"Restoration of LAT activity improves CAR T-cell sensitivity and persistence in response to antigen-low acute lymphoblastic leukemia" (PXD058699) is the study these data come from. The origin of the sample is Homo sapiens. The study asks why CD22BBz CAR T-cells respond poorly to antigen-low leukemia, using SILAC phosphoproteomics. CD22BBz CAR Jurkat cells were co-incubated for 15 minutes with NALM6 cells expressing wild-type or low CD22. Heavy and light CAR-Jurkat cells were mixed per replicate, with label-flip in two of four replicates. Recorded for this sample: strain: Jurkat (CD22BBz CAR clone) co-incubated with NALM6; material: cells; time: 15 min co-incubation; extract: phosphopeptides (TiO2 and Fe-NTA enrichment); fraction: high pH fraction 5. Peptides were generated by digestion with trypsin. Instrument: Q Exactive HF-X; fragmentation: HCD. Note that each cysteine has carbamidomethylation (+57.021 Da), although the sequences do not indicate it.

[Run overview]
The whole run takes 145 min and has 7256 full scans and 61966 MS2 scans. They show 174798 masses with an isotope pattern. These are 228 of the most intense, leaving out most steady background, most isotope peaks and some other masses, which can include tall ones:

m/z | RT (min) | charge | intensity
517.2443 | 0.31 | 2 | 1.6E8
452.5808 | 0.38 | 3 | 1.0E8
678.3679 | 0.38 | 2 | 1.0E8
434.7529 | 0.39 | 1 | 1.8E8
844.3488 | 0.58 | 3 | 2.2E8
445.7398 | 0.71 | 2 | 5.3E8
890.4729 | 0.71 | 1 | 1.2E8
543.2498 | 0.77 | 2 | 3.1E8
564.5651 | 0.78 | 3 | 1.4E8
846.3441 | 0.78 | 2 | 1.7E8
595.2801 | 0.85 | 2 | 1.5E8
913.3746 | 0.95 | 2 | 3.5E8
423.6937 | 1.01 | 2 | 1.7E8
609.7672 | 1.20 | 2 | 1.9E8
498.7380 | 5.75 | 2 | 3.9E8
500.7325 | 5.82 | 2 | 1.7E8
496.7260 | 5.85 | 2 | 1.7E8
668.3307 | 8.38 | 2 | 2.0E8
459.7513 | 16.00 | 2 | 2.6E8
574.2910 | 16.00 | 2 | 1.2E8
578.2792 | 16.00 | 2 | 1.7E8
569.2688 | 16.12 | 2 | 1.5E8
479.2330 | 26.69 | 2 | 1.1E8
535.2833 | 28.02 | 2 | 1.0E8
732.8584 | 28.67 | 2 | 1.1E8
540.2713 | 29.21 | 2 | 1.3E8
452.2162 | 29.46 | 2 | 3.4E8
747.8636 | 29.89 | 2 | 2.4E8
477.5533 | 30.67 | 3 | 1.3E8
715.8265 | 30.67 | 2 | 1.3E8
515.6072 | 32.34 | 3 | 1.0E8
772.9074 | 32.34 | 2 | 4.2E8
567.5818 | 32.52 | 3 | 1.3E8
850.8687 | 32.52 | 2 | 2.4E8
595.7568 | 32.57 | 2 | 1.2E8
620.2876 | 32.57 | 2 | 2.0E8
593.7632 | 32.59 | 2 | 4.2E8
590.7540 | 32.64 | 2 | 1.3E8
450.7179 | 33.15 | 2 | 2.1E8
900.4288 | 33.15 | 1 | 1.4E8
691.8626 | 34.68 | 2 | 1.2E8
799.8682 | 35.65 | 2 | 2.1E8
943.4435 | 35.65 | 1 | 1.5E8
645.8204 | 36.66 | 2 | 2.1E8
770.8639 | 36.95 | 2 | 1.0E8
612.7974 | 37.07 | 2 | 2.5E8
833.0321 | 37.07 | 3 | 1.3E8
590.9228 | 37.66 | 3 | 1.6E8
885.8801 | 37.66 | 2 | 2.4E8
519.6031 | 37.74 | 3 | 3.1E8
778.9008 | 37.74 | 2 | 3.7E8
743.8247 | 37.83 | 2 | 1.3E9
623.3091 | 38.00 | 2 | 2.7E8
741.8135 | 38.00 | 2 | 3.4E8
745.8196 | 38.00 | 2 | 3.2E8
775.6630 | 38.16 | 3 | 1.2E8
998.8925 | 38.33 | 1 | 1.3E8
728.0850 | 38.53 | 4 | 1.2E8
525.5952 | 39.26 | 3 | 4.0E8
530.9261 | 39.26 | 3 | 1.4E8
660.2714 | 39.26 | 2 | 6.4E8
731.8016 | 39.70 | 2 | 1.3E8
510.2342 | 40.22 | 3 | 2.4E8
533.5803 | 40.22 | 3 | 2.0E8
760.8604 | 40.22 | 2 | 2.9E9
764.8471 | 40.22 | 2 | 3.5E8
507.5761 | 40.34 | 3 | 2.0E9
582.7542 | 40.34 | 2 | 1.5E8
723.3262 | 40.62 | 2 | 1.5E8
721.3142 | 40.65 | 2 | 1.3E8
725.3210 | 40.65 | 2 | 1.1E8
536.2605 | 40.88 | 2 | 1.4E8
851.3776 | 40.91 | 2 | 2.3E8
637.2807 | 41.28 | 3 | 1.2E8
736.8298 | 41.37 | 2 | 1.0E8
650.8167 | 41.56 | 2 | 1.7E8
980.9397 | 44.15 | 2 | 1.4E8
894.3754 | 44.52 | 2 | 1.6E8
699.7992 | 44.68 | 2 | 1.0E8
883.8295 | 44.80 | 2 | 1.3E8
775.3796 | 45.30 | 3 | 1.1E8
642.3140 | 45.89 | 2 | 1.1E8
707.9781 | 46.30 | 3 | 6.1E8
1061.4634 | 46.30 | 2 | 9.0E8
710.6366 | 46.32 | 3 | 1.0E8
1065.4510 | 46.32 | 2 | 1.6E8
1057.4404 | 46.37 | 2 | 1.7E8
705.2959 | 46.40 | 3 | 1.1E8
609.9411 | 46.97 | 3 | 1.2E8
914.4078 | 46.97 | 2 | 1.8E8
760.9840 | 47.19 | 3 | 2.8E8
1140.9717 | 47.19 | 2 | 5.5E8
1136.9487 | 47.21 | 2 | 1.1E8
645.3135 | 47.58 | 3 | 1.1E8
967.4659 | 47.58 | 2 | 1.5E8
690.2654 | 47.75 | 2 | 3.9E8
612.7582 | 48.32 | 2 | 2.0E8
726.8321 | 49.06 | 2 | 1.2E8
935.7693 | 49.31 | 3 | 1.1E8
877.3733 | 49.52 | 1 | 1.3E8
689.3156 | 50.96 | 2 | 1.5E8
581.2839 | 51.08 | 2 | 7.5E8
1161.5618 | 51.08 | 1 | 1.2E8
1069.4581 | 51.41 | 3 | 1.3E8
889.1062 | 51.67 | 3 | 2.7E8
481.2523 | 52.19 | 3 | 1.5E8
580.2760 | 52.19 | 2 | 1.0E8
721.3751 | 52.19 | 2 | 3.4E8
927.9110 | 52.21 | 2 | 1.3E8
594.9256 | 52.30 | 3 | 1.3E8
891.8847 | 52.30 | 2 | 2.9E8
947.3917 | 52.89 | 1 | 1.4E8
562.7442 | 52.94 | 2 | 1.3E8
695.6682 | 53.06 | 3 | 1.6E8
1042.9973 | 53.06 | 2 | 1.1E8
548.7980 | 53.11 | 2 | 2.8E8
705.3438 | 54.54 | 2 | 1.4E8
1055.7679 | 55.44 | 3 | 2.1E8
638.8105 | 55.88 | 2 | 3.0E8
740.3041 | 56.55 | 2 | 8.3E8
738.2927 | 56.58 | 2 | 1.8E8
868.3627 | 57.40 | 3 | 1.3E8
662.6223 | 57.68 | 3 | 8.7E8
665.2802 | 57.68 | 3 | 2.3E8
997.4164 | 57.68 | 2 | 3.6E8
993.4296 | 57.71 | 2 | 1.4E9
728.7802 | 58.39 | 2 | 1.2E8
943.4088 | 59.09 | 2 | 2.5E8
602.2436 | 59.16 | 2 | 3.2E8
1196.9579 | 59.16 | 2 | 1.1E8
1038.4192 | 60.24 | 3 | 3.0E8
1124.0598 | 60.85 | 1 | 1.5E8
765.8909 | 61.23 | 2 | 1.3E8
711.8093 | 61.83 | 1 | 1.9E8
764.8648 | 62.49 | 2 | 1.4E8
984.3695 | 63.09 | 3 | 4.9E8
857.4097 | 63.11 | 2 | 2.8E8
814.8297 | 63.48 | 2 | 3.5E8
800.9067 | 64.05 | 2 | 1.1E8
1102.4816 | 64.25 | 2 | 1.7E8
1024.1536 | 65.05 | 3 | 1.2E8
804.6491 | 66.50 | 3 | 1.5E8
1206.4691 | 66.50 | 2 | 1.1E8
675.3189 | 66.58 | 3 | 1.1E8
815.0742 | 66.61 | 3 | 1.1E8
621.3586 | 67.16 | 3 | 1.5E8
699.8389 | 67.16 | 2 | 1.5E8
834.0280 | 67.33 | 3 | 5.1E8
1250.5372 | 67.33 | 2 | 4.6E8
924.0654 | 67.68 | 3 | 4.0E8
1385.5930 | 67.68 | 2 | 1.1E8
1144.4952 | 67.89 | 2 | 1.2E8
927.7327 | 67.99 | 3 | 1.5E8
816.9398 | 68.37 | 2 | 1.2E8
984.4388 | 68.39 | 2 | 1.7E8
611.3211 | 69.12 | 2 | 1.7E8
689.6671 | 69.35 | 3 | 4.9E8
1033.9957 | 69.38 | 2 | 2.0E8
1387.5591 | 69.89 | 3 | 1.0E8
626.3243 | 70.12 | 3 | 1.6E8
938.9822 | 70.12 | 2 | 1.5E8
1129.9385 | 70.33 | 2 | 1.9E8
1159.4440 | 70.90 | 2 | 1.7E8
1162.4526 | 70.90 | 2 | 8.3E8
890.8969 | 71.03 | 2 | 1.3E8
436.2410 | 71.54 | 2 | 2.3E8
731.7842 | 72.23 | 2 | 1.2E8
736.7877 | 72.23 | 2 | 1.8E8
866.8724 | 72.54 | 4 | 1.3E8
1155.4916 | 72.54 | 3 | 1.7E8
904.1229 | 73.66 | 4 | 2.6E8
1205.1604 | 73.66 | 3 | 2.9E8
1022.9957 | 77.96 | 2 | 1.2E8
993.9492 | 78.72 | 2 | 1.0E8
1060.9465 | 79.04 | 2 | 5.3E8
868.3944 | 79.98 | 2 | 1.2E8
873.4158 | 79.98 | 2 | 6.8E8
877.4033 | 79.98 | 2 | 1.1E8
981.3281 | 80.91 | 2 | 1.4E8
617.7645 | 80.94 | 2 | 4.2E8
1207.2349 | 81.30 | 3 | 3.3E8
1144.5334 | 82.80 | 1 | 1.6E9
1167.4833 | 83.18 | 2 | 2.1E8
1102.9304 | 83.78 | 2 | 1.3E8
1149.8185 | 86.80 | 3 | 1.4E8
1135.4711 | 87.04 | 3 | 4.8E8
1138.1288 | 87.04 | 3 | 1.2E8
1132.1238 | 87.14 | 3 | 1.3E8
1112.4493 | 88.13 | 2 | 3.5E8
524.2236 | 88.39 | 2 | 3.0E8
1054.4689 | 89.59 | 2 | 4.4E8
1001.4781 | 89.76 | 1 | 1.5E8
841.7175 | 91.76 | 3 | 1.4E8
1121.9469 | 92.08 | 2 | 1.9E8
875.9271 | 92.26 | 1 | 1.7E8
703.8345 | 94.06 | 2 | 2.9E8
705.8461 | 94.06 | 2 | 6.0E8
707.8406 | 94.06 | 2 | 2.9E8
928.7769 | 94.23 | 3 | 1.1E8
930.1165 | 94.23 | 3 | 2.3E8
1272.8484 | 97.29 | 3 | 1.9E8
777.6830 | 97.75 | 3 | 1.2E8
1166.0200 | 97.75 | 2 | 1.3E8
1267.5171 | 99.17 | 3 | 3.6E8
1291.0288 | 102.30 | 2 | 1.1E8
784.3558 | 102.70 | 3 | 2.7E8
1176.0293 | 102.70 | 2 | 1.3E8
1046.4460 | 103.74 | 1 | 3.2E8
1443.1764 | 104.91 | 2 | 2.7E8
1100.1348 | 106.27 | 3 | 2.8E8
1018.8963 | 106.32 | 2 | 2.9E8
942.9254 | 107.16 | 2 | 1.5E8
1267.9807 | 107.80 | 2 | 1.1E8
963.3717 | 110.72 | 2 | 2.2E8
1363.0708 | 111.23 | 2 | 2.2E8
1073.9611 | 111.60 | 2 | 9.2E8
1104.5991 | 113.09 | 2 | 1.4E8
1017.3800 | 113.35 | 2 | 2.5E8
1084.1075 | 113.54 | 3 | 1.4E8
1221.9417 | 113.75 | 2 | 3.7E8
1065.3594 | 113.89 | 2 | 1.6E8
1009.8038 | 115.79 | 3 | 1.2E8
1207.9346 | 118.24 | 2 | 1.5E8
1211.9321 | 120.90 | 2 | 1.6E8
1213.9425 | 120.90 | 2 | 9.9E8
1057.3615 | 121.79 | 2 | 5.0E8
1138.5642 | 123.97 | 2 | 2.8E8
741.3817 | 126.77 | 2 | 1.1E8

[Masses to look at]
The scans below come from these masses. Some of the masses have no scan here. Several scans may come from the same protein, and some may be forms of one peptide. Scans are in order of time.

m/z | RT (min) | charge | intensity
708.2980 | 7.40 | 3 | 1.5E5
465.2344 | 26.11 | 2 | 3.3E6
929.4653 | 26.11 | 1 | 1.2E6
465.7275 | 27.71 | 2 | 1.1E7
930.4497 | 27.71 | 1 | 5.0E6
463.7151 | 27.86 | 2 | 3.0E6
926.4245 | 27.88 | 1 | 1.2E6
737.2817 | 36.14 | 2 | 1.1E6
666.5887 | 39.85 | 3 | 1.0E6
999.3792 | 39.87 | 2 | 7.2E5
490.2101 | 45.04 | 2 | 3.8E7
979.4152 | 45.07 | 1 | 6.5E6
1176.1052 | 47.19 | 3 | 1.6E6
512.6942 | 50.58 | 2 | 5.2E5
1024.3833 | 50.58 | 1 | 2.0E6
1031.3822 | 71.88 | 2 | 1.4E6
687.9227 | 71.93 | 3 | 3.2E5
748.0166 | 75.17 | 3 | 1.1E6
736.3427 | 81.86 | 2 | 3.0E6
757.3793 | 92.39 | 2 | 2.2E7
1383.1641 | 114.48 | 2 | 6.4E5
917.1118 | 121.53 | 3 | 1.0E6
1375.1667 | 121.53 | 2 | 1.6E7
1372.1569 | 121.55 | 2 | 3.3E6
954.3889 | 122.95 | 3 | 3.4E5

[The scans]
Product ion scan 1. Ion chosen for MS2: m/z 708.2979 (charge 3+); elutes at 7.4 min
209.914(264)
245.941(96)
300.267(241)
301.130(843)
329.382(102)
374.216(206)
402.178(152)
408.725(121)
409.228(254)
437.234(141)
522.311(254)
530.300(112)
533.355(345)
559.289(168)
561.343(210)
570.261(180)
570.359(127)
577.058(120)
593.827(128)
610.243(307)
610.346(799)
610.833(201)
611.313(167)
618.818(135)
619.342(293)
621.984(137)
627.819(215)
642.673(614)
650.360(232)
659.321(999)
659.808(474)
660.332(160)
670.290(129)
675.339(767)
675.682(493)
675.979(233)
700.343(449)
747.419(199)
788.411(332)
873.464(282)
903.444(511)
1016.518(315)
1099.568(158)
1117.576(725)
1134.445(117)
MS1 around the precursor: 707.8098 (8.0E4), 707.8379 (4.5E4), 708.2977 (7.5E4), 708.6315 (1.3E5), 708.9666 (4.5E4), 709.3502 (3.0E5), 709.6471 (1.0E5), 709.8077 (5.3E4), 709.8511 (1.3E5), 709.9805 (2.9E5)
Suggested sequence: DDK[Label:2H(4)]EEEEDGTGS[Phospho]PQLNNR[Label:13C(6)] [good, 85%]; another sequence or form [speculative, 15%]
Peak assignments:
873.464  y8-H3PO4
522.311  y4
409.228  y3
650.360  y5
374.216  y6 2+
747.419  y6
437.234  y8-H3PO4 2+
408.725  y7-H3PO4 2+
1134.445  b10-H2O

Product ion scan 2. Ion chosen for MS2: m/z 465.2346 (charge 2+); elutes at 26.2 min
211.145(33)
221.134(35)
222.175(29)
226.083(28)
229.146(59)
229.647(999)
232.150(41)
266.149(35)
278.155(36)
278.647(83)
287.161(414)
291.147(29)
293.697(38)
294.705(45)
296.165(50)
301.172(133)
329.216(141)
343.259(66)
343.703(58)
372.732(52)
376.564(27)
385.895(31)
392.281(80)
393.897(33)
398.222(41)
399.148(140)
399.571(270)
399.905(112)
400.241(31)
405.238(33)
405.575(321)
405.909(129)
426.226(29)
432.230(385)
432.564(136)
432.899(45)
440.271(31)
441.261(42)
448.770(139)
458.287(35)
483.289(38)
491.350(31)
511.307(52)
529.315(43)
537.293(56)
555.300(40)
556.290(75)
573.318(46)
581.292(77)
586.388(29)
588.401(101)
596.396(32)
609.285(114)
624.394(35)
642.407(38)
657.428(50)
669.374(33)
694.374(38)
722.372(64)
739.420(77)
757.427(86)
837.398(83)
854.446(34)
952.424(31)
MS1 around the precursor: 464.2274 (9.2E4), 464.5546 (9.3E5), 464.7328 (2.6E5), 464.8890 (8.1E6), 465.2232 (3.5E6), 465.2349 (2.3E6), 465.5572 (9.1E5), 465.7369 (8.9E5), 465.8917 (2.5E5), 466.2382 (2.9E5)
Suggested sequence: SSS[Phospho]PVGLAK[Label:2H(4)] [good, 90%]
Peak assignments:
329.216  y7-H3PO4 2+
588.401  y6
392.281  y4
372.732  y8-H3PO4 2+
657.428  y7-H3PO4
294.705  y6 2+
491.350  y5
222.175  y2

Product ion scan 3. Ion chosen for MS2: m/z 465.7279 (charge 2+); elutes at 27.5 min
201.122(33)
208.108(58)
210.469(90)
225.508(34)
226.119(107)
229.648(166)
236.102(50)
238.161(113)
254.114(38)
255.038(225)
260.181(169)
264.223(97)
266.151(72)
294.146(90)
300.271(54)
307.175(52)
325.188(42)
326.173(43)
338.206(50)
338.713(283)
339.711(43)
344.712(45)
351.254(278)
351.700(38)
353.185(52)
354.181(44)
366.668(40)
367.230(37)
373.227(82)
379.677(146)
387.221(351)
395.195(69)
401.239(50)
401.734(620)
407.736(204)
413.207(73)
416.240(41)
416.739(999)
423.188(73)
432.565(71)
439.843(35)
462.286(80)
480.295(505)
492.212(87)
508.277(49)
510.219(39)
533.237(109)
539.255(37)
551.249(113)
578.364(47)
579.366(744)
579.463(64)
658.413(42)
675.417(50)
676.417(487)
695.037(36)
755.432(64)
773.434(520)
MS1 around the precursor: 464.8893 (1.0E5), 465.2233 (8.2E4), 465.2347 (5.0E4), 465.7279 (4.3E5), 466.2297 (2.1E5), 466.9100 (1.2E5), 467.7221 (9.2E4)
Suggested sequence: SS[Phospho]PVESLK[Label:2H(4)] [good, 85%]; S[Phospho]SPVESLK[Label:2H(4)] [speculative, 15%]
The doubt is over which residue is modified.
Peak assignments (best match):
416.739  parent-H3PO4 2+
579.366  y5
480.295  y4
676.417  y6
338.713  y6 2+
351.254  y3
255.038  b2
264.223  y2
373.227  y7-H3PO4 2+
462.286  y4-H2O
413.207  y7-H2O 2+
353.185  b4-H3PO4
326.173  internal-PVE
658.413  y6-H2O
254.114  b3-H3PO4
201.122  internal-SL

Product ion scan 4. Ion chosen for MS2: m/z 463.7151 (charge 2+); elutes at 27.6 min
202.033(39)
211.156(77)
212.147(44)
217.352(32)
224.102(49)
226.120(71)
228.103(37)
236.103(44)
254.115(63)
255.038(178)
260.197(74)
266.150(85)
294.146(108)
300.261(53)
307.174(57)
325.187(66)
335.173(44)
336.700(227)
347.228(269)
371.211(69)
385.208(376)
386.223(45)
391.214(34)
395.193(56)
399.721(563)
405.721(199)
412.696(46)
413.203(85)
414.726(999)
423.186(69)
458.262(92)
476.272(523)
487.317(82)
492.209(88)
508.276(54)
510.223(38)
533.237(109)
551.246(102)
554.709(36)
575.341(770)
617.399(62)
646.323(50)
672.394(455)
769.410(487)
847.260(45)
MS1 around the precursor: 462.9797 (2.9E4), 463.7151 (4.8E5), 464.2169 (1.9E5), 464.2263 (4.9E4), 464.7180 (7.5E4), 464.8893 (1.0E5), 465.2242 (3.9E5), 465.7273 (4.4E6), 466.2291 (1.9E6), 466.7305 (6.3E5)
Relative to scan 3, the neutral mass is about 4.03 Da lighter. The peaks in common include scan 3's b2. Moved by the same mass: that scan's y2 to 260.197, y3 to 347.228, y4 to 476.272, y5 to 575.341, y6 to 672.394.
Suggested sequence: SS[Phospho]PVESLK [good, 90%]; S[Phospho]SPVESLK [speculative, 5%]
The doubt is over which residue is modified.
Peak assignments (best match):
414.726  parent-H3PO4 2+
575.341  y5
476.272  y4
672.394  y6
347.228  y3
336.700  y6 2+
255.038  b2
458.262  y4-H2O
413.203  internal-PVES
260.197  y2
371.211  y7-H3PO4 2+
254.115  b3-H3PO4

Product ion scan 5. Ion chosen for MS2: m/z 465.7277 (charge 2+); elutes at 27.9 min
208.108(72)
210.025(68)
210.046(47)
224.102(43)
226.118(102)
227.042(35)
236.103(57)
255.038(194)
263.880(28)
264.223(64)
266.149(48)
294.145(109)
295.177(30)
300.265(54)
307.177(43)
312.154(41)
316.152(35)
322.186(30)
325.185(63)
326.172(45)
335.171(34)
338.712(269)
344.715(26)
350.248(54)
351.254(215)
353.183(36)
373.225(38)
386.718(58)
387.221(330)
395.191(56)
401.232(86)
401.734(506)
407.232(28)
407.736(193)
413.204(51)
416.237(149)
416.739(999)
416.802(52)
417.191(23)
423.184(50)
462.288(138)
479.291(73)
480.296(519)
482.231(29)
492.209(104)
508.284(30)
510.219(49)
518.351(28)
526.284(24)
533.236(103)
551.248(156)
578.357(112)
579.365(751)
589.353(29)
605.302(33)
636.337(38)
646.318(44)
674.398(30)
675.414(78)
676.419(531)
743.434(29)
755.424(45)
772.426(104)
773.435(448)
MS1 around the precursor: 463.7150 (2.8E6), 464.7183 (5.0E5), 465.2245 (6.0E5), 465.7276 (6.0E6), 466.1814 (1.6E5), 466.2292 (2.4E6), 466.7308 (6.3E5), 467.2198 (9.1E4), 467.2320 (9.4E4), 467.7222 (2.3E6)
Same precursor as scan 3 and at about the same time. Recurring here: that scan's b2, y2, y3, y4, y5, y6 and y6 2+.
Suggested sequence: SS[Phospho]PVESLK[Label:2H(4)] [good, 90%]; S[Phospho]SPVESLK[Label:2H(4)] [speculative, 5%]
The doubt is over which residue is modified.
Peak assignments (best match):
416.739  parent-H3PO4 2+
579.365  y5
676.419  y6
480.296  y4
338.712  y6 2+
351.254  y3
255.038  b2
462.288  y4-H2O
264.223  y2
413.204  y7-H2O 2+
326.172  internal-PVE
373.225  y7-H3PO4 2+
353.183  b4-H3PO4
227.042  a2
316.152  internal-VES
526.284  internal-PVESL

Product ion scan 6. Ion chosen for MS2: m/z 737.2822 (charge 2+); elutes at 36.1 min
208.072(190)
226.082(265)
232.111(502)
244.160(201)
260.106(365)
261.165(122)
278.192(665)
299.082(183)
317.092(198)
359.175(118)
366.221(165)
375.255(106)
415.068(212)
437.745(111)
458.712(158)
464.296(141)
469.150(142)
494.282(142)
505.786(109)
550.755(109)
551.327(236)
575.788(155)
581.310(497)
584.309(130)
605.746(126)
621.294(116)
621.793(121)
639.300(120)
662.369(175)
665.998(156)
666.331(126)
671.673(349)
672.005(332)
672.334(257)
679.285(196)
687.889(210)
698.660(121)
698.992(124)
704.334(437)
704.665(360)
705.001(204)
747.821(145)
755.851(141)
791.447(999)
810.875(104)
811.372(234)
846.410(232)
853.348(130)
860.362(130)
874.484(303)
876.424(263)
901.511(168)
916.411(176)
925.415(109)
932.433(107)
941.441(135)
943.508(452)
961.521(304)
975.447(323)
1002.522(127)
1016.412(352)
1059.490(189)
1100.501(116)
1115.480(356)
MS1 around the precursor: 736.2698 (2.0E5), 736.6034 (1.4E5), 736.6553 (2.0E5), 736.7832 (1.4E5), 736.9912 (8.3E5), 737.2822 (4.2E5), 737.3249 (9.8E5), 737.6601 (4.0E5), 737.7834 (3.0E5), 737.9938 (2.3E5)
Suggested sequence: SS[Phospho]CST[Phospho]PLSQANR[Label:13C(6)] [tentative, 55%]; S[Phospho]SCST[Phospho]PLSQANR[Label:13C(6)] [tentative, 40%]
The doubt is over which residue is modified.
Peak assignments (best match):
791.447  y7
581.310  y5
961.521  y9-H3PO4
874.484  y8-H3PO4
415.068  b3
317.092  b3-H3PO4
1059.490  y9
366.221  y3
494.282  y4
437.745  y8-H3PO4 2+

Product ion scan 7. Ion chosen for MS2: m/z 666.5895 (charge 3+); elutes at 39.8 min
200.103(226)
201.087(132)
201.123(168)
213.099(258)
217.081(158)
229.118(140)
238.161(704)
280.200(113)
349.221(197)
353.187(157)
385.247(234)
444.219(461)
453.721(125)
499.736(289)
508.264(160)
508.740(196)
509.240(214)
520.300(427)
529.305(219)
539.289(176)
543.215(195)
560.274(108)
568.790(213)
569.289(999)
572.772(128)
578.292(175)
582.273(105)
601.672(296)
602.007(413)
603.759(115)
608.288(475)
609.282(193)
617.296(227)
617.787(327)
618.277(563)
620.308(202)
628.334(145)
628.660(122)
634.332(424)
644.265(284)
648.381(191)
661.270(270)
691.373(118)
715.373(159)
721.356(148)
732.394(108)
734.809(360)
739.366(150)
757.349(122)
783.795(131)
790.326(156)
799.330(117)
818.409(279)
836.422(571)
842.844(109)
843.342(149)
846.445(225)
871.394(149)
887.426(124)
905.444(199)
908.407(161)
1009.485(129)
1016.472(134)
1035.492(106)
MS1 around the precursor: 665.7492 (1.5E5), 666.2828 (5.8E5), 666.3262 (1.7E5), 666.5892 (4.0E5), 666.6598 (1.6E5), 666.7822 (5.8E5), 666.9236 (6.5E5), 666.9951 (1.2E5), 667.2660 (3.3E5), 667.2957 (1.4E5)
Suggested sequence: AGSSEFDS[Phospho]EHNLTSNEGH [good, 90%]
Peak assignments:
734.809  y13-H3PO4 2+
644.265  y6
661.270  y12-H3PO4 2+
213.099  y2
543.215  y5
843.342  y15-H3PO4 2+ iso1
871.394  y8
783.795  y13 2+
757.349  y7
799.330  y14-H3PO4 2+
603.759  y11-H3PO4 2+
842.844  y15-H3PO4 2+

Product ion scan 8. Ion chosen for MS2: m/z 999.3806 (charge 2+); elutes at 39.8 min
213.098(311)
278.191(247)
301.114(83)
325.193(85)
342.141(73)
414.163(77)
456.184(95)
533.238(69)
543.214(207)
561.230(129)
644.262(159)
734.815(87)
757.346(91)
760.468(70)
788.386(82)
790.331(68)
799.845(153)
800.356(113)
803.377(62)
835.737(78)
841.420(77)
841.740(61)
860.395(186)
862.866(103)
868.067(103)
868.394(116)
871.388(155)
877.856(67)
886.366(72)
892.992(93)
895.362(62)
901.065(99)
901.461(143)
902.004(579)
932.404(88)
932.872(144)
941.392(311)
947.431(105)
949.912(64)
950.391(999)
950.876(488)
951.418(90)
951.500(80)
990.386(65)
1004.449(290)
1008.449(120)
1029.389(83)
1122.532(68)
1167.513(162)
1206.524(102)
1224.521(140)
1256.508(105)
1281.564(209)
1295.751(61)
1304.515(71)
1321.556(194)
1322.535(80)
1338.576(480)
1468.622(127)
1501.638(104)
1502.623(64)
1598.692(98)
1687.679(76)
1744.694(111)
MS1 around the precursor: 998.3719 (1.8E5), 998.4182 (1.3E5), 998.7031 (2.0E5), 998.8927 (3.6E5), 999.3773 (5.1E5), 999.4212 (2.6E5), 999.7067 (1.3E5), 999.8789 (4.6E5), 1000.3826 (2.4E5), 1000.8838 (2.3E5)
Suggested sequence: AGSS[Phospho]EFDSEHNLTSNEGH [tentative, 45%]; AGS[Phospho]SEFDSEHNLTSNEGH [speculative, 25%]; AGSSEFDS[Phospho]EHNLTSNEGH [speculative, 25%]
The doubt is over which residue is modified.
Peak assignments (best match):
950.391  parent-H3PO4 2+
213.098  y2
543.214  y5
644.262  y6
871.388  y8
1224.521  y11
561.230  b6-H3PO4
1008.449  y9
1744.694  b17-H3PO4
1256.508  b12-H3PO4
456.184  y4
757.346  y7
734.815  y13-H2O 2+
301.114  internal-NEG
1029.389  b10-H3PO4
1322.535  y12-NH3
414.163  b5-H3PO4
1687.679  b16-H3PO4
342.141  y3
886.366  y16-H3PO4 2+

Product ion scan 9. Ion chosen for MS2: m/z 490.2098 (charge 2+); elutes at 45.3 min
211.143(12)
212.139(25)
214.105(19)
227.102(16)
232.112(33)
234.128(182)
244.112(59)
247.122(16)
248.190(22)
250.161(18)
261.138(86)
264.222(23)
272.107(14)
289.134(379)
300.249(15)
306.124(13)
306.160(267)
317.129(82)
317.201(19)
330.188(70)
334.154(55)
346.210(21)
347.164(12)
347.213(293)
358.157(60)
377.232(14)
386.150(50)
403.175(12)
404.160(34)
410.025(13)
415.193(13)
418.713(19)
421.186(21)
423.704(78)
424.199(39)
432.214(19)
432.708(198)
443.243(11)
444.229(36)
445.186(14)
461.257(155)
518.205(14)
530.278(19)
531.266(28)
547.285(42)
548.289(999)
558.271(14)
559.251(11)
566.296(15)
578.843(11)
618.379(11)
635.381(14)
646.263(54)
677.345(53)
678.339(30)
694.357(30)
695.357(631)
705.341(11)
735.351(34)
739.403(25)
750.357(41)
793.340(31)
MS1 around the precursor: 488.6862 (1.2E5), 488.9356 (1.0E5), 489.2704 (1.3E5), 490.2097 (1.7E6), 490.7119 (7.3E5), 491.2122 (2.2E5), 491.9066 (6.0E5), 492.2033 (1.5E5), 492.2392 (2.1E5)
Suggested sequence: WFSNPS[Phospho]R[Label:13C(6)] [firm, 99%]
Peak assignments:
548.289  y5-H3PO4
695.357  y6-H3PO4
347.213  y3-H3PO4
306.160  a2
461.257  y4-H3PO4
334.154  b2
646.263  y5
421.186  b3
250.161  y2-H3PO4
445.186  y3
518.205  b4-NH3
403.175  b3-H2O

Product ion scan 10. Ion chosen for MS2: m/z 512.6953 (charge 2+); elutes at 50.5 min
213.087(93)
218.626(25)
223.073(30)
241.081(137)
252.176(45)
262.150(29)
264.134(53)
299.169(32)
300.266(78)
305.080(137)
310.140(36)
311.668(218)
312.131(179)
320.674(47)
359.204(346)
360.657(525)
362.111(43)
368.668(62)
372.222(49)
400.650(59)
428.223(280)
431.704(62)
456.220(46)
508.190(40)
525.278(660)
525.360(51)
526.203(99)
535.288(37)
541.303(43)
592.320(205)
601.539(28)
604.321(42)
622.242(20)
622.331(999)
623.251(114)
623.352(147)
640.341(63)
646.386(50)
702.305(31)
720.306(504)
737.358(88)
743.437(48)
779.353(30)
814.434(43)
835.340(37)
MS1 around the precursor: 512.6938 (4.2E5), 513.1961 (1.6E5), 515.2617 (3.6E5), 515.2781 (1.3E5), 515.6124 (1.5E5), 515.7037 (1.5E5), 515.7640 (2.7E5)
Suggested sequence: [Acetyl]-M[Oxidation]DPPS[Phospho]PSR [firm, 99%]
Peak assignments:
622.331  y6-H3PO4
525.278  y5-H3PO4
360.657  y6 2+
720.306  y6
359.204  y3
428.223  y4-H3PO4
311.668  y6-H3PO4 2+
312.131  y5 2+
241.081  b2-CH4SO
305.080  b2
623.251  y5
526.203  y4
213.087  internal-DP
737.358  y7-H3PO4
362.111  internal-PPS[Phospho]
508.190  y4-H2O
835.340  y7
310.140  internal-DPP
262.150  y2

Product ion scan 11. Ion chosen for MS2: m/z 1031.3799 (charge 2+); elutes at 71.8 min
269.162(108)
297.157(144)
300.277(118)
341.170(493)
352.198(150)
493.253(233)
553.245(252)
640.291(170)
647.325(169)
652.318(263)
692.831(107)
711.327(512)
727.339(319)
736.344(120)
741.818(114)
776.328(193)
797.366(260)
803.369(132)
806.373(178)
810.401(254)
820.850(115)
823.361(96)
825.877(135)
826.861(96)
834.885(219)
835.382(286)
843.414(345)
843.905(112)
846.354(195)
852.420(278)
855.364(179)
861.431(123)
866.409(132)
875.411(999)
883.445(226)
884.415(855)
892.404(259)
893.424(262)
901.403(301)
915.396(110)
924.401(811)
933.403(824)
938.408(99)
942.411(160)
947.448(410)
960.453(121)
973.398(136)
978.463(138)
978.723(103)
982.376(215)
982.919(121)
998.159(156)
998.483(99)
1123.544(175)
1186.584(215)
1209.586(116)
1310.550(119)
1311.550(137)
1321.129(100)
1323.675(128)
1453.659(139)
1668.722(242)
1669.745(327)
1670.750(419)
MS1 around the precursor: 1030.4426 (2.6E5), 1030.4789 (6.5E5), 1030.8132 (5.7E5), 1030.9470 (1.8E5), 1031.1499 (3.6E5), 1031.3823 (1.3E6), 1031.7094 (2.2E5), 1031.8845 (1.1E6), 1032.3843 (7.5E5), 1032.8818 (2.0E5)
Suggested sequence: VGS[Phospho]ASS[Phospho]EGS[Phospho]IHVAM[Oxidation]GNFR [good, 85%]; VGSAS[Phospho]S[Phospho]EGS[Phospho]IHVAM[Oxidation]GNFR [speculative, 10%]
The doubt is over which residue is modified.
Peak assignments (best match):
711.327  y6
947.448  y8
810.401  y7
493.253  y4
1186.584  y11-H3PO4
640.291  y5
647.325  y6-CH4SO
297.157  b4-H3PO4
820.850  y15-H3PO4 2+
741.818  y13-H3PO4 2+

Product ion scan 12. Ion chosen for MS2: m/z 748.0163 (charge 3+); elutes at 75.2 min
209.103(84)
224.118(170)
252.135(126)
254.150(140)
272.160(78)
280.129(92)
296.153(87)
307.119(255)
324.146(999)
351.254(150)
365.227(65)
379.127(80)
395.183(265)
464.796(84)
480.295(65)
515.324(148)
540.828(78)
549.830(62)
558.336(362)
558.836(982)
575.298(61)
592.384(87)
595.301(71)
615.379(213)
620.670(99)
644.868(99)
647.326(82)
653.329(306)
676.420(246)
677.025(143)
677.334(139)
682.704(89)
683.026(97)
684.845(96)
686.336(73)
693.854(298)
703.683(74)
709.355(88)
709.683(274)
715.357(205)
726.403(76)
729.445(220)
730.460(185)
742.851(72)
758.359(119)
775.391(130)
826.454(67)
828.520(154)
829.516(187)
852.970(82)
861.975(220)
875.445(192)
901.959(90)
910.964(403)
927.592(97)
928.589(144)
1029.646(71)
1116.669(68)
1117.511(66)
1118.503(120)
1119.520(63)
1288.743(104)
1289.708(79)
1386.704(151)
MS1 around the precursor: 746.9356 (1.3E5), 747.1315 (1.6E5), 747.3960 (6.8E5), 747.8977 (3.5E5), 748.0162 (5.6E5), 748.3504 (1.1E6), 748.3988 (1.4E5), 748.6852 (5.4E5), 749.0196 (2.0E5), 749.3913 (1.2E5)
Against scan 3, this peptide measures about 1311.59 Da heavier. Shared peaks include that scan's y3, y4 and y6.
Suggested sequence: WHASLYPAS[Phospho]GR[Label:13C(6)]SS[Phospho]PVESLK[Label:2H(4)] [tentative, 60%]; WHASLYPAS[Phospho]GR[Label:13C(6)]S[Phospho]SPVESLK[Label:2H(4)] [speculative, 15%]; WHASLYPASGR[Label:13C(6)]S[Phospho]S[Phospho]PVESLK[Label:2H(4)] [speculative, 15%]
The doubt is over which residue is modified.
Peak assignments (best match):
324.146  b2
910.964  y17-H3PO4 2+
693.854  y13-H3PO4 2+
395.183  b3
676.420  y6
715.357  parent-H3PO4 3+
875.445  y16-H3PO4 2+
1386.704  y13-H3PO4
351.254  y3
254.150  internal-ASL-H2O
775.391  y14-H3PO4 2+
758.359  b6
296.153  a2
272.160  internal-ASL
742.851  y13 2+
595.301  b5
480.295  y4
575.298  y10 2+

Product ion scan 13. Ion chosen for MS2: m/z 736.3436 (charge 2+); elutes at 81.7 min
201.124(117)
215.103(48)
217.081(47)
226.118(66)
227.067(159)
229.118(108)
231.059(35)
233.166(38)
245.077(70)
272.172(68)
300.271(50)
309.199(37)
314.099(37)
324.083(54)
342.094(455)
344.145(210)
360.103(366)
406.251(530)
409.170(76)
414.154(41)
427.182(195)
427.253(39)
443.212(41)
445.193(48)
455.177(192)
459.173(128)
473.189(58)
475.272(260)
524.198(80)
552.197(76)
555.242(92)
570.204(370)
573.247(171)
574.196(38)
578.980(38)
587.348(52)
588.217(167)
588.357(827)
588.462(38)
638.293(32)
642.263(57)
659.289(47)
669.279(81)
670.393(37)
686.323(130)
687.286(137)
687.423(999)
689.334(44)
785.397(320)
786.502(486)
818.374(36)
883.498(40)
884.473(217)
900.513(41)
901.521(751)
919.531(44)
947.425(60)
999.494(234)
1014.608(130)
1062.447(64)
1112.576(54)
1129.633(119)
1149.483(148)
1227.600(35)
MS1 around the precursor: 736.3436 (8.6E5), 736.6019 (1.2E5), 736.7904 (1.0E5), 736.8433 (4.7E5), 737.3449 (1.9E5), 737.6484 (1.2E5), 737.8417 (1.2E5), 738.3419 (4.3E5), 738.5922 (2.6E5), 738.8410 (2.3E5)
Suggested sequence: EDDLDVVLS[Phospho]PQR[Label:13C(6)] [firm, 99%]
Peak assignments:
687.423  y6-H3PO4
588.357  y5-H3PO4
901.521  y8-H3PO4
406.251  y3
786.502  y7-H3PO4
342.094  b3-H2O
570.204  b5-H2O
360.103  b3
785.397  y6
475.272  y4-H3PO4
999.494  y8
884.473  y7
344.145  internal-DDL
455.177  b4-H2O
573.247  y4
588.217  b5
227.067  b2-H2O
687.286  b6
686.323  y5
1014.608  y9-H3PO4
459.173  internal-DDLD
1129.633  y10-H3PO4
201.124  internal-DL-CO
229.118  internal-DL
555.242  y4-H2O
669.279  b6-H2O
245.077  b2
226.118  internal-PQ
473.189  b4
1112.576  y9
445.193  a4
215.103  internal-DV
659.289  a6
217.081  a2
443.212  internal-DLDV
427.253  internal-LDVV
309.199  y2
1227.600  y10
231.059  internal-DD

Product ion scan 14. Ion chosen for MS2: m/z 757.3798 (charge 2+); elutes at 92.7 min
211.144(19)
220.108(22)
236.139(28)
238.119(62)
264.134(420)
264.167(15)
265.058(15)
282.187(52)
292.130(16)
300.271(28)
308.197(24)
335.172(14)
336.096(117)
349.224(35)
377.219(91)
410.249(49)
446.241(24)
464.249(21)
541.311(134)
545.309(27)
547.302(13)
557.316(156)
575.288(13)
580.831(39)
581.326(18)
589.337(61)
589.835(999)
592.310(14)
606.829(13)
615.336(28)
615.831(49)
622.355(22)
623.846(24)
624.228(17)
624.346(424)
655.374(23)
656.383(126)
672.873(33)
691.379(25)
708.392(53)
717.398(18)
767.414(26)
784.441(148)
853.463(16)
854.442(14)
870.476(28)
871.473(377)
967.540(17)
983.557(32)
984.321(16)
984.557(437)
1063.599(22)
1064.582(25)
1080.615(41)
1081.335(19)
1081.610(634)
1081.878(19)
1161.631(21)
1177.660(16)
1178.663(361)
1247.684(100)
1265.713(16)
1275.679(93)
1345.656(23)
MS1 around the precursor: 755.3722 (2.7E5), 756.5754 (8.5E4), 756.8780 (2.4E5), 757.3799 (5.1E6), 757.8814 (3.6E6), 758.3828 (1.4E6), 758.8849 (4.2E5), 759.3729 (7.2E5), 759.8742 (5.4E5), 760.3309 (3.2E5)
Suggested sequence: APS[Phospho]PPLSQVFQTR[Label:13C(6)] [firm, 99%]
Peak assignments:
589.835  y10 2+
1081.610  y9
984.557  y8
624.346  y11-H3PO4 2+
871.473  y7
1178.663  y10
557.316  y4
784.441  y6
541.311  y9 2+
656.383  y5
336.096  b3
1247.684  y11-H3PO4
238.119  b3-H3PO4
708.392  parent-H3PO4 2+
282.187  y2
410.249  y3
580.831  y10-H2O 2+
672.873  y12-H3PO4 2+
545.309  b6-H3PO4
767.414  y6-NH3
1064.582  y9-NH3
308.197  internal-PPL
1345.656  y11
622.355  internal-PPLSQV
1063.599  y9-H2O
1161.631  y10-NH3
211.144  internal-PL
581.326  y10-NH3 2+
967.540  y8-NH3
853.463  y7-H2O
265.058  internal-PS[Phospho]
854.442  y7-NH3
335.172  b4-H3PO4

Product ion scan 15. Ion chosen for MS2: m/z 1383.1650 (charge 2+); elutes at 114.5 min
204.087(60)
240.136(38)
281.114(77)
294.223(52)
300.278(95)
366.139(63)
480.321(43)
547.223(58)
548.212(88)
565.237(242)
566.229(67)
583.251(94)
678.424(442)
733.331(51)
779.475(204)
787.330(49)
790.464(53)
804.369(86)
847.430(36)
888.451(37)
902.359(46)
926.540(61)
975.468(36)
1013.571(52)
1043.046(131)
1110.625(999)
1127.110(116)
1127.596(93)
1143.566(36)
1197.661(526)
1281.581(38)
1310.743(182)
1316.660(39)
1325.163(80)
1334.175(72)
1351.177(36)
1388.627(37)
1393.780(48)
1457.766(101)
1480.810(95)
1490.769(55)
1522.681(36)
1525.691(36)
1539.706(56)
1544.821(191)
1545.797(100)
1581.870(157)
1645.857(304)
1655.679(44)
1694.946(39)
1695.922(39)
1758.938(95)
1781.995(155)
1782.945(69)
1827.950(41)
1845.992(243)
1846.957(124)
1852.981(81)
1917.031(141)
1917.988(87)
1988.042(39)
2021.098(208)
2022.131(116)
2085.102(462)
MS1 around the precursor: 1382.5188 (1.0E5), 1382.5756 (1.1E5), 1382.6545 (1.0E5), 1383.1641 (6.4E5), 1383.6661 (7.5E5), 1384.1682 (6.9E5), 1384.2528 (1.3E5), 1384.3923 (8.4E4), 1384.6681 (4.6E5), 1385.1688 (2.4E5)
Suggested sequence: GNSSS[Phospho]PAPAASITSM[Oxidation]LSPSFTPTSVIR[Label:13C(6)] [fair, 70%]; GNSS[Phospho]SPAPAASITSM[Oxidation]LSPSFTPTSVIR[Label:13C(6)] [speculative, 20%]; GNS[Phospho]SSPAPAASITSM[Oxidation]LSPSFTPTSVIR[Label:13C(6)] [speculative, 10%]
The doubt is over which residue is modified.
Peak assignments (best match):
1110.625  y10
1197.661  y11
2085.102  y20
678.424  y6
1645.857  y15
1845.992  y17
2021.098  y20-CH4SO
779.475  y7
1544.821  y14
1310.743  y12
1917.031  y18
1043.046  y20 2+
1127.110  y22 2+
1457.766  y13
1758.938  y16
1480.810  y14-CH4SO
583.251  b7-H3PO4
1334.175  parent-H3PO4 2+
926.540  y8
1013.571  y9
294.223  y2
1393.780  y13-CH4SO
1655.679  b17
480.321  y4
1827.950  y17-H2O
1694.946  y16-CH4SO
1988.042  y19
240.136  internal-APA

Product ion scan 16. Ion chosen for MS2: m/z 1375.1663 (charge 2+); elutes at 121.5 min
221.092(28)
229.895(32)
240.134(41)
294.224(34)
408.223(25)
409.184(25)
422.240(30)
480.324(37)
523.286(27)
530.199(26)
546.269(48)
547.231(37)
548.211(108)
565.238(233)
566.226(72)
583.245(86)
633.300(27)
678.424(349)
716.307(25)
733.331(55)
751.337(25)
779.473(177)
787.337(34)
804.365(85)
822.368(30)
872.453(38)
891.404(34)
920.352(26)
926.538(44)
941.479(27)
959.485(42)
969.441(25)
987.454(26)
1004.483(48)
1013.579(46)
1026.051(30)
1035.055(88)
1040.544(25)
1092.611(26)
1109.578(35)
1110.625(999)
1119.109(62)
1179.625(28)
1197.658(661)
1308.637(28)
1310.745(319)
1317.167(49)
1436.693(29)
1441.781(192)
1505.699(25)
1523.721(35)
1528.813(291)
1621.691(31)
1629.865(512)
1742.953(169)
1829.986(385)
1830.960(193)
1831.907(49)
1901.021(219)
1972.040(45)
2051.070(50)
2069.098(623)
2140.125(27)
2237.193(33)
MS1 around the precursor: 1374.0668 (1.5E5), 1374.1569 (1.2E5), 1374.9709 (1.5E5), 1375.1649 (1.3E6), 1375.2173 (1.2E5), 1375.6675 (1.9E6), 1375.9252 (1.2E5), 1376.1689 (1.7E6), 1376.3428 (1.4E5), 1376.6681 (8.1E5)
Suggested sequence: GNSSS[Phospho]PAPAASITSMLSPSFTPTSVIR[Label:13C(6)] [tentative, 60%]; GNSS[Phospho]SPAPAASITSMLSPSFTPTSVIR[Label:13C(6)] [speculative, 30%]; GNS[Phospho]SSPAPAASITSMLSPSFTPTSVIR[Label:13C(6)] [speculative, 10%]
The doubt is over which residue is modified.
Peak assignments (best match):
1110.625  y10
1197.658  y11
2069.098  y20
1629.865  y15
1829.986  y17
678.424  y6
1310.745  y12
1528.813  y14
1901.021  y18
1441.781  y13
779.473  y7
1742.953  y16
1035.055  y20 2+
583.245  b7-H3PO4
1119.109  y22 2+
1013.579  y9
1972.040  y19
926.538  y8
240.134  internal-APA
480.324  y4
294.224  y2
2237.193  y22
1621.691  b17-H2O
1026.051  y20-H2O 2+
822.368  b10-H3PO4
2140.125  y21
1092.611  y10-H2O
920.352  b10
408.223  internal-PAPAA
751.337  b9-H3PO4

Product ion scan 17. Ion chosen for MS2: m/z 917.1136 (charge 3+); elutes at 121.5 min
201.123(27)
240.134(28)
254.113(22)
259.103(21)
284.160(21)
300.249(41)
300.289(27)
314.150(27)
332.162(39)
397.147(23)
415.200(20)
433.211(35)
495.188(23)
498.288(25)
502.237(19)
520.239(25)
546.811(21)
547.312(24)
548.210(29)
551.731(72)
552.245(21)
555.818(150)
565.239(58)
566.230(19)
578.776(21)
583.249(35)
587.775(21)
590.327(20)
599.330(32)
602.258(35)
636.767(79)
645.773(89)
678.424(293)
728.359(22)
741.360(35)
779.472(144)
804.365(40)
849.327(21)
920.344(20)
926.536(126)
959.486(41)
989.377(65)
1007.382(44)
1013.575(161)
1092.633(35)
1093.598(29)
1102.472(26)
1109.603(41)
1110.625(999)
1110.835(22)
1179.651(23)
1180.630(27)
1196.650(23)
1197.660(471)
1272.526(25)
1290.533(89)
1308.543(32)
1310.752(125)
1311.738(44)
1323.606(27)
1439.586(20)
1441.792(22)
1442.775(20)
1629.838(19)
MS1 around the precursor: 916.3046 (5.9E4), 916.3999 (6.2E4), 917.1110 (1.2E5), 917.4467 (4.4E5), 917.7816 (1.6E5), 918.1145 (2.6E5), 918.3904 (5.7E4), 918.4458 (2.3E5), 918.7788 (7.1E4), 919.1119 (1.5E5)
Suggested sequence: GNSSS[Phospho]PAPAASITSMLSPSFTPTSVIR[Label:13C(6)] [fair, 70%]; GNSS[Phospho]SPAPAASITSMLSPSFTPTSVIR[Label:13C(6)] [speculative, 25%]
The doubt is over which residue is modified.
Peak assignments (best match):
1110.625  y10
1197.660  y11
678.424  y6
1013.575  y9
555.818  y10 2+
779.472  y7
926.536  y8
1310.752  y12
1290.533  b14-H2O
989.377  b11-H2O
1007.382  b11
332.162  internal-SML
1092.633  y10-H2O
583.249  b7-H3PO4
433.211  internal-ITSM
599.330  y11 2+
1308.543  b14
1093.598  y10-NH3
240.134  internal-APA
1180.630  y11-NH3
201.123  internal-SI
1102.472  b12-H2O
498.288  y9-H2O 2+
547.312  y10-NH3 2+
1179.651  y11-H2O
1441.792  y13
259.103  b3
849.327  b9
546.811  y10-H2O 2+
920.344  b10
1439.586  b15
590.327  y11-H2O 2+
1629.838  y15

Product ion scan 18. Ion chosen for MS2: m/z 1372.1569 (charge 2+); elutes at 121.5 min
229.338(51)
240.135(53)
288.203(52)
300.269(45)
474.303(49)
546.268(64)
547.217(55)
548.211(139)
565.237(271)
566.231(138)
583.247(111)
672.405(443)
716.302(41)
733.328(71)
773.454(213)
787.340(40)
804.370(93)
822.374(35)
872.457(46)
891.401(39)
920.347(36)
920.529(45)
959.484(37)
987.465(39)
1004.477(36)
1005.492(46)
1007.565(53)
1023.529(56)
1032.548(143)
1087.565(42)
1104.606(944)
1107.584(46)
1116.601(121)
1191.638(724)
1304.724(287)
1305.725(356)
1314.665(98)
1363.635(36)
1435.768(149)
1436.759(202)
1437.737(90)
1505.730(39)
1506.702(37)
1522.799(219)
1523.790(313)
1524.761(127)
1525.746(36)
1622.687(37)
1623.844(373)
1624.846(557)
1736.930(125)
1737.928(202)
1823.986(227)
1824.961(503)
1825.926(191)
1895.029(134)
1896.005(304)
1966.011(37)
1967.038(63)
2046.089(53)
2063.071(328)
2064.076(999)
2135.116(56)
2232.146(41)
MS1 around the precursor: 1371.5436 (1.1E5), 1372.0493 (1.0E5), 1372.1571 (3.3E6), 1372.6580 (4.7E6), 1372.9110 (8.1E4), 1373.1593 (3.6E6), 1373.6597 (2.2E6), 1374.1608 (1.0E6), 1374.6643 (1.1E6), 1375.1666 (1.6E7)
Suggested sequence: GNSSS[Phospho]PAPAASITSMLSPSFTPTSVIR [tentative, 60%]; GNSS[Phospho]SPAPAASITSMLSPSFTPTSVIR [speculative, 30%]; GNS[Phospho]SSPAPAASITSMLSPSFTPTSVIR [speculative, 10%]
The doubt is over which residue is modified.
Peak assignments (best match):
1104.606  y10
1191.638  y11
1624.846  y15 iso1
672.405  y6
1623.844  y15
1305.725  y12 iso1
2063.071  y20
1523.790  y14 iso1
1304.724  y12
1823.986  y17
1522.799  y14
773.454  y7
1737.928  y16 iso1
1435.768  y13
1736.930  y16
583.247  b7-H3PO4
1023.529  y20-NH3 2+
1007.565  y9
2046.089  y20-NH3
240.135  internal-APA
288.203  y2
474.303  y4
1107.584  y22-NH3 2+
920.529  y8
1087.565  y10-NH3
1622.687  b17-NH3
1966.011  y19
920.347  b10
1363.635  parent-NH3 2+
822.374  b10-H3PO4

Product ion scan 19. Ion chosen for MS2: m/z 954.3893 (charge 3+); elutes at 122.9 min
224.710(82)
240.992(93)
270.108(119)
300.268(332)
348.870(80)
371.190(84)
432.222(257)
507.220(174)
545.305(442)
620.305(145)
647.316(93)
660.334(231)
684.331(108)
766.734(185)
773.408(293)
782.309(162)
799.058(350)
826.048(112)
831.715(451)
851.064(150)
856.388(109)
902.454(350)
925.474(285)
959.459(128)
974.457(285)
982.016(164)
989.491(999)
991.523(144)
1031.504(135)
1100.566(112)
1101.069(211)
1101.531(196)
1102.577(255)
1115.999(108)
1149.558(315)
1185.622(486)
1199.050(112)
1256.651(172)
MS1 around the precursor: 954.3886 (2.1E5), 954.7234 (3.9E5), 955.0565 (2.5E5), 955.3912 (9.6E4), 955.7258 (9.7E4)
Suggested sequence: DGPPS[Phospho]ALGS[Phospho]RES[Phospho]LAT[Phospho]LSELDLGAER [fair, 75%]; another sequence or form [speculative, 25%]
Peak assignments:
989.491  y9
1185.622  y11-H3PO4
545.305  y5
902.454  y8
773.408  y7
432.222  y4
1102.577  y10
660.334  y6
507.220  b6-H3PO4
1256.651  y12-H3PO4
620.305  b7-H3PO4
270.108  b3
371.190  internal-LGAE

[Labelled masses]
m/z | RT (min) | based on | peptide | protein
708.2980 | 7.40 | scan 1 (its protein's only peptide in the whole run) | DDK[Label:2H(4)]EEEEDGTGS[Phospho]PQLNNR[Label:13C(6)] | ARRB1 (rests on one peptide)
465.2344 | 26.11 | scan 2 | SSS[Phospho]PVGLAK[Label:2H(4)] | EIF4ENIF1
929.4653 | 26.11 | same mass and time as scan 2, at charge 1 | SSS[Phospho]PVGLAK[Label:2H(4)] | EIF4ENIF1
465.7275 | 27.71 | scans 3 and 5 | SS[Phospho]PVESLK[Label:2H(4)] (site uncertain) | EIF4ENIF1
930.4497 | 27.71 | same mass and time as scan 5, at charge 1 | SS[Phospho]PVESLK[Label:2H(4)] (site uncertain) | EIF4ENIF1
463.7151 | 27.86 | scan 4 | SS[Phospho]PVESLK (site uncertain) | EIF4ENIF1
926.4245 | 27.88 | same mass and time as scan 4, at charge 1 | SS[Phospho]PVESLK (site uncertain) | EIF4ENIF1
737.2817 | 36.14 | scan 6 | SS[Phospho]CST[Phospho]PLSQANR[Label:13C(6)] (site uncertain) | EIF4ENIF1
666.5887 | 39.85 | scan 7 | AGSSEFDS[Phospho]EHNLTSNEGH | RASAL3
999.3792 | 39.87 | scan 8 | AGSS[Phospho]EFDSEHNLTSNEGH (site uncertain) | RASAL3
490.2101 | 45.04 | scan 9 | WFSNPS[Phospho]R[Label:13C(6)] | EIF4ENIF1
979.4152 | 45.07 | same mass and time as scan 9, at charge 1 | WFSNPS[Phospho]R[Label:13C(6)] | EIF4ENIF1
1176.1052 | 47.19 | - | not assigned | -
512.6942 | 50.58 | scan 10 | [Acetyl]-M[Oxidation]DPPS[Phospho]PSR | RASAL3
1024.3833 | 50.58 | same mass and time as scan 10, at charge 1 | [Acetyl]-M[Oxidation]DPPS[Phospho]PSR | RASAL3
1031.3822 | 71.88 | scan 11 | VGS[Phospho]ASS[Phospho]EGS[Phospho]IHVAM[Oxidation]GNFR (site uncertain) | RASAL3
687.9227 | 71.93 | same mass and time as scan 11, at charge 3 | VGS[Phospho]ASS[Phospho]EGS[Phospho]IHVAM[Oxidation]GNFR (site uncertain) | RASAL3
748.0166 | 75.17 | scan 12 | WHASLYPAS[Phospho]GR[Label:13C(6)]SS[Phospho]PVESLK[Label:2H(4)] (site uncertain) | EIF4ENIF1
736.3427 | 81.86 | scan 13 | EDDLDVVLS[Phospho]PQR[Label:13C(6)] | EIF4ENIF1
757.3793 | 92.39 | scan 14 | APS[Phospho]PPLSQVFQTR[Label:13C(6)] | EIF4ENIF1
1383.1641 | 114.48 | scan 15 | GNSSS[Phospho]PAPAASITSM[Oxidation]LSPSFTPTSVIR[Label:13C(6)] (site uncertain) | EIF4ENIF1
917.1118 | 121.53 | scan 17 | GNSSS[Phospho]PAPAASITSMLSPSFTPTSVIR[Label:13C(6)] (site uncertain) | EIF4ENIF1
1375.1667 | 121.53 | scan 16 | GNSSS[Phospho]PAPAASITSMLSPSFTPTSVIR[Label:13C(6)] (site uncertain) | EIF4ENIF1
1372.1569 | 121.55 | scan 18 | GNSSS[Phospho]PAPAASITSMLSPSFTPTSVIR (site uncertain) | EIF4ENIF1
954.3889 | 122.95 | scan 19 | DGPPS[Phospho]ALGS[Phospho]RES[Phospho]LAT[Phospho]LSELDLGAER (uncertain) | RASAL3, if the peptide is right

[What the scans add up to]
- Scans 2, 3, 4, 5, 6, 9, 12, 13, 14, 15, 16, 17 and 18: 8 peptides of Eukaryotic translation initiation factor 4E transporter (EIF4ENIF1, Q9NRA8). These scans cover residues 66-84, 107-118, 340-346, 562-574, 677-703, 765-776 and 949-957 of its 985 residues.
- Scans 7, 8, 10 and 11: 3 peptides of RAS protein activator like-3 (RASAL3, Q86YV0). These scans cover residues 1-8, 162-179 and 942-959 of its 1011 residues. Scan 19 may belong here too.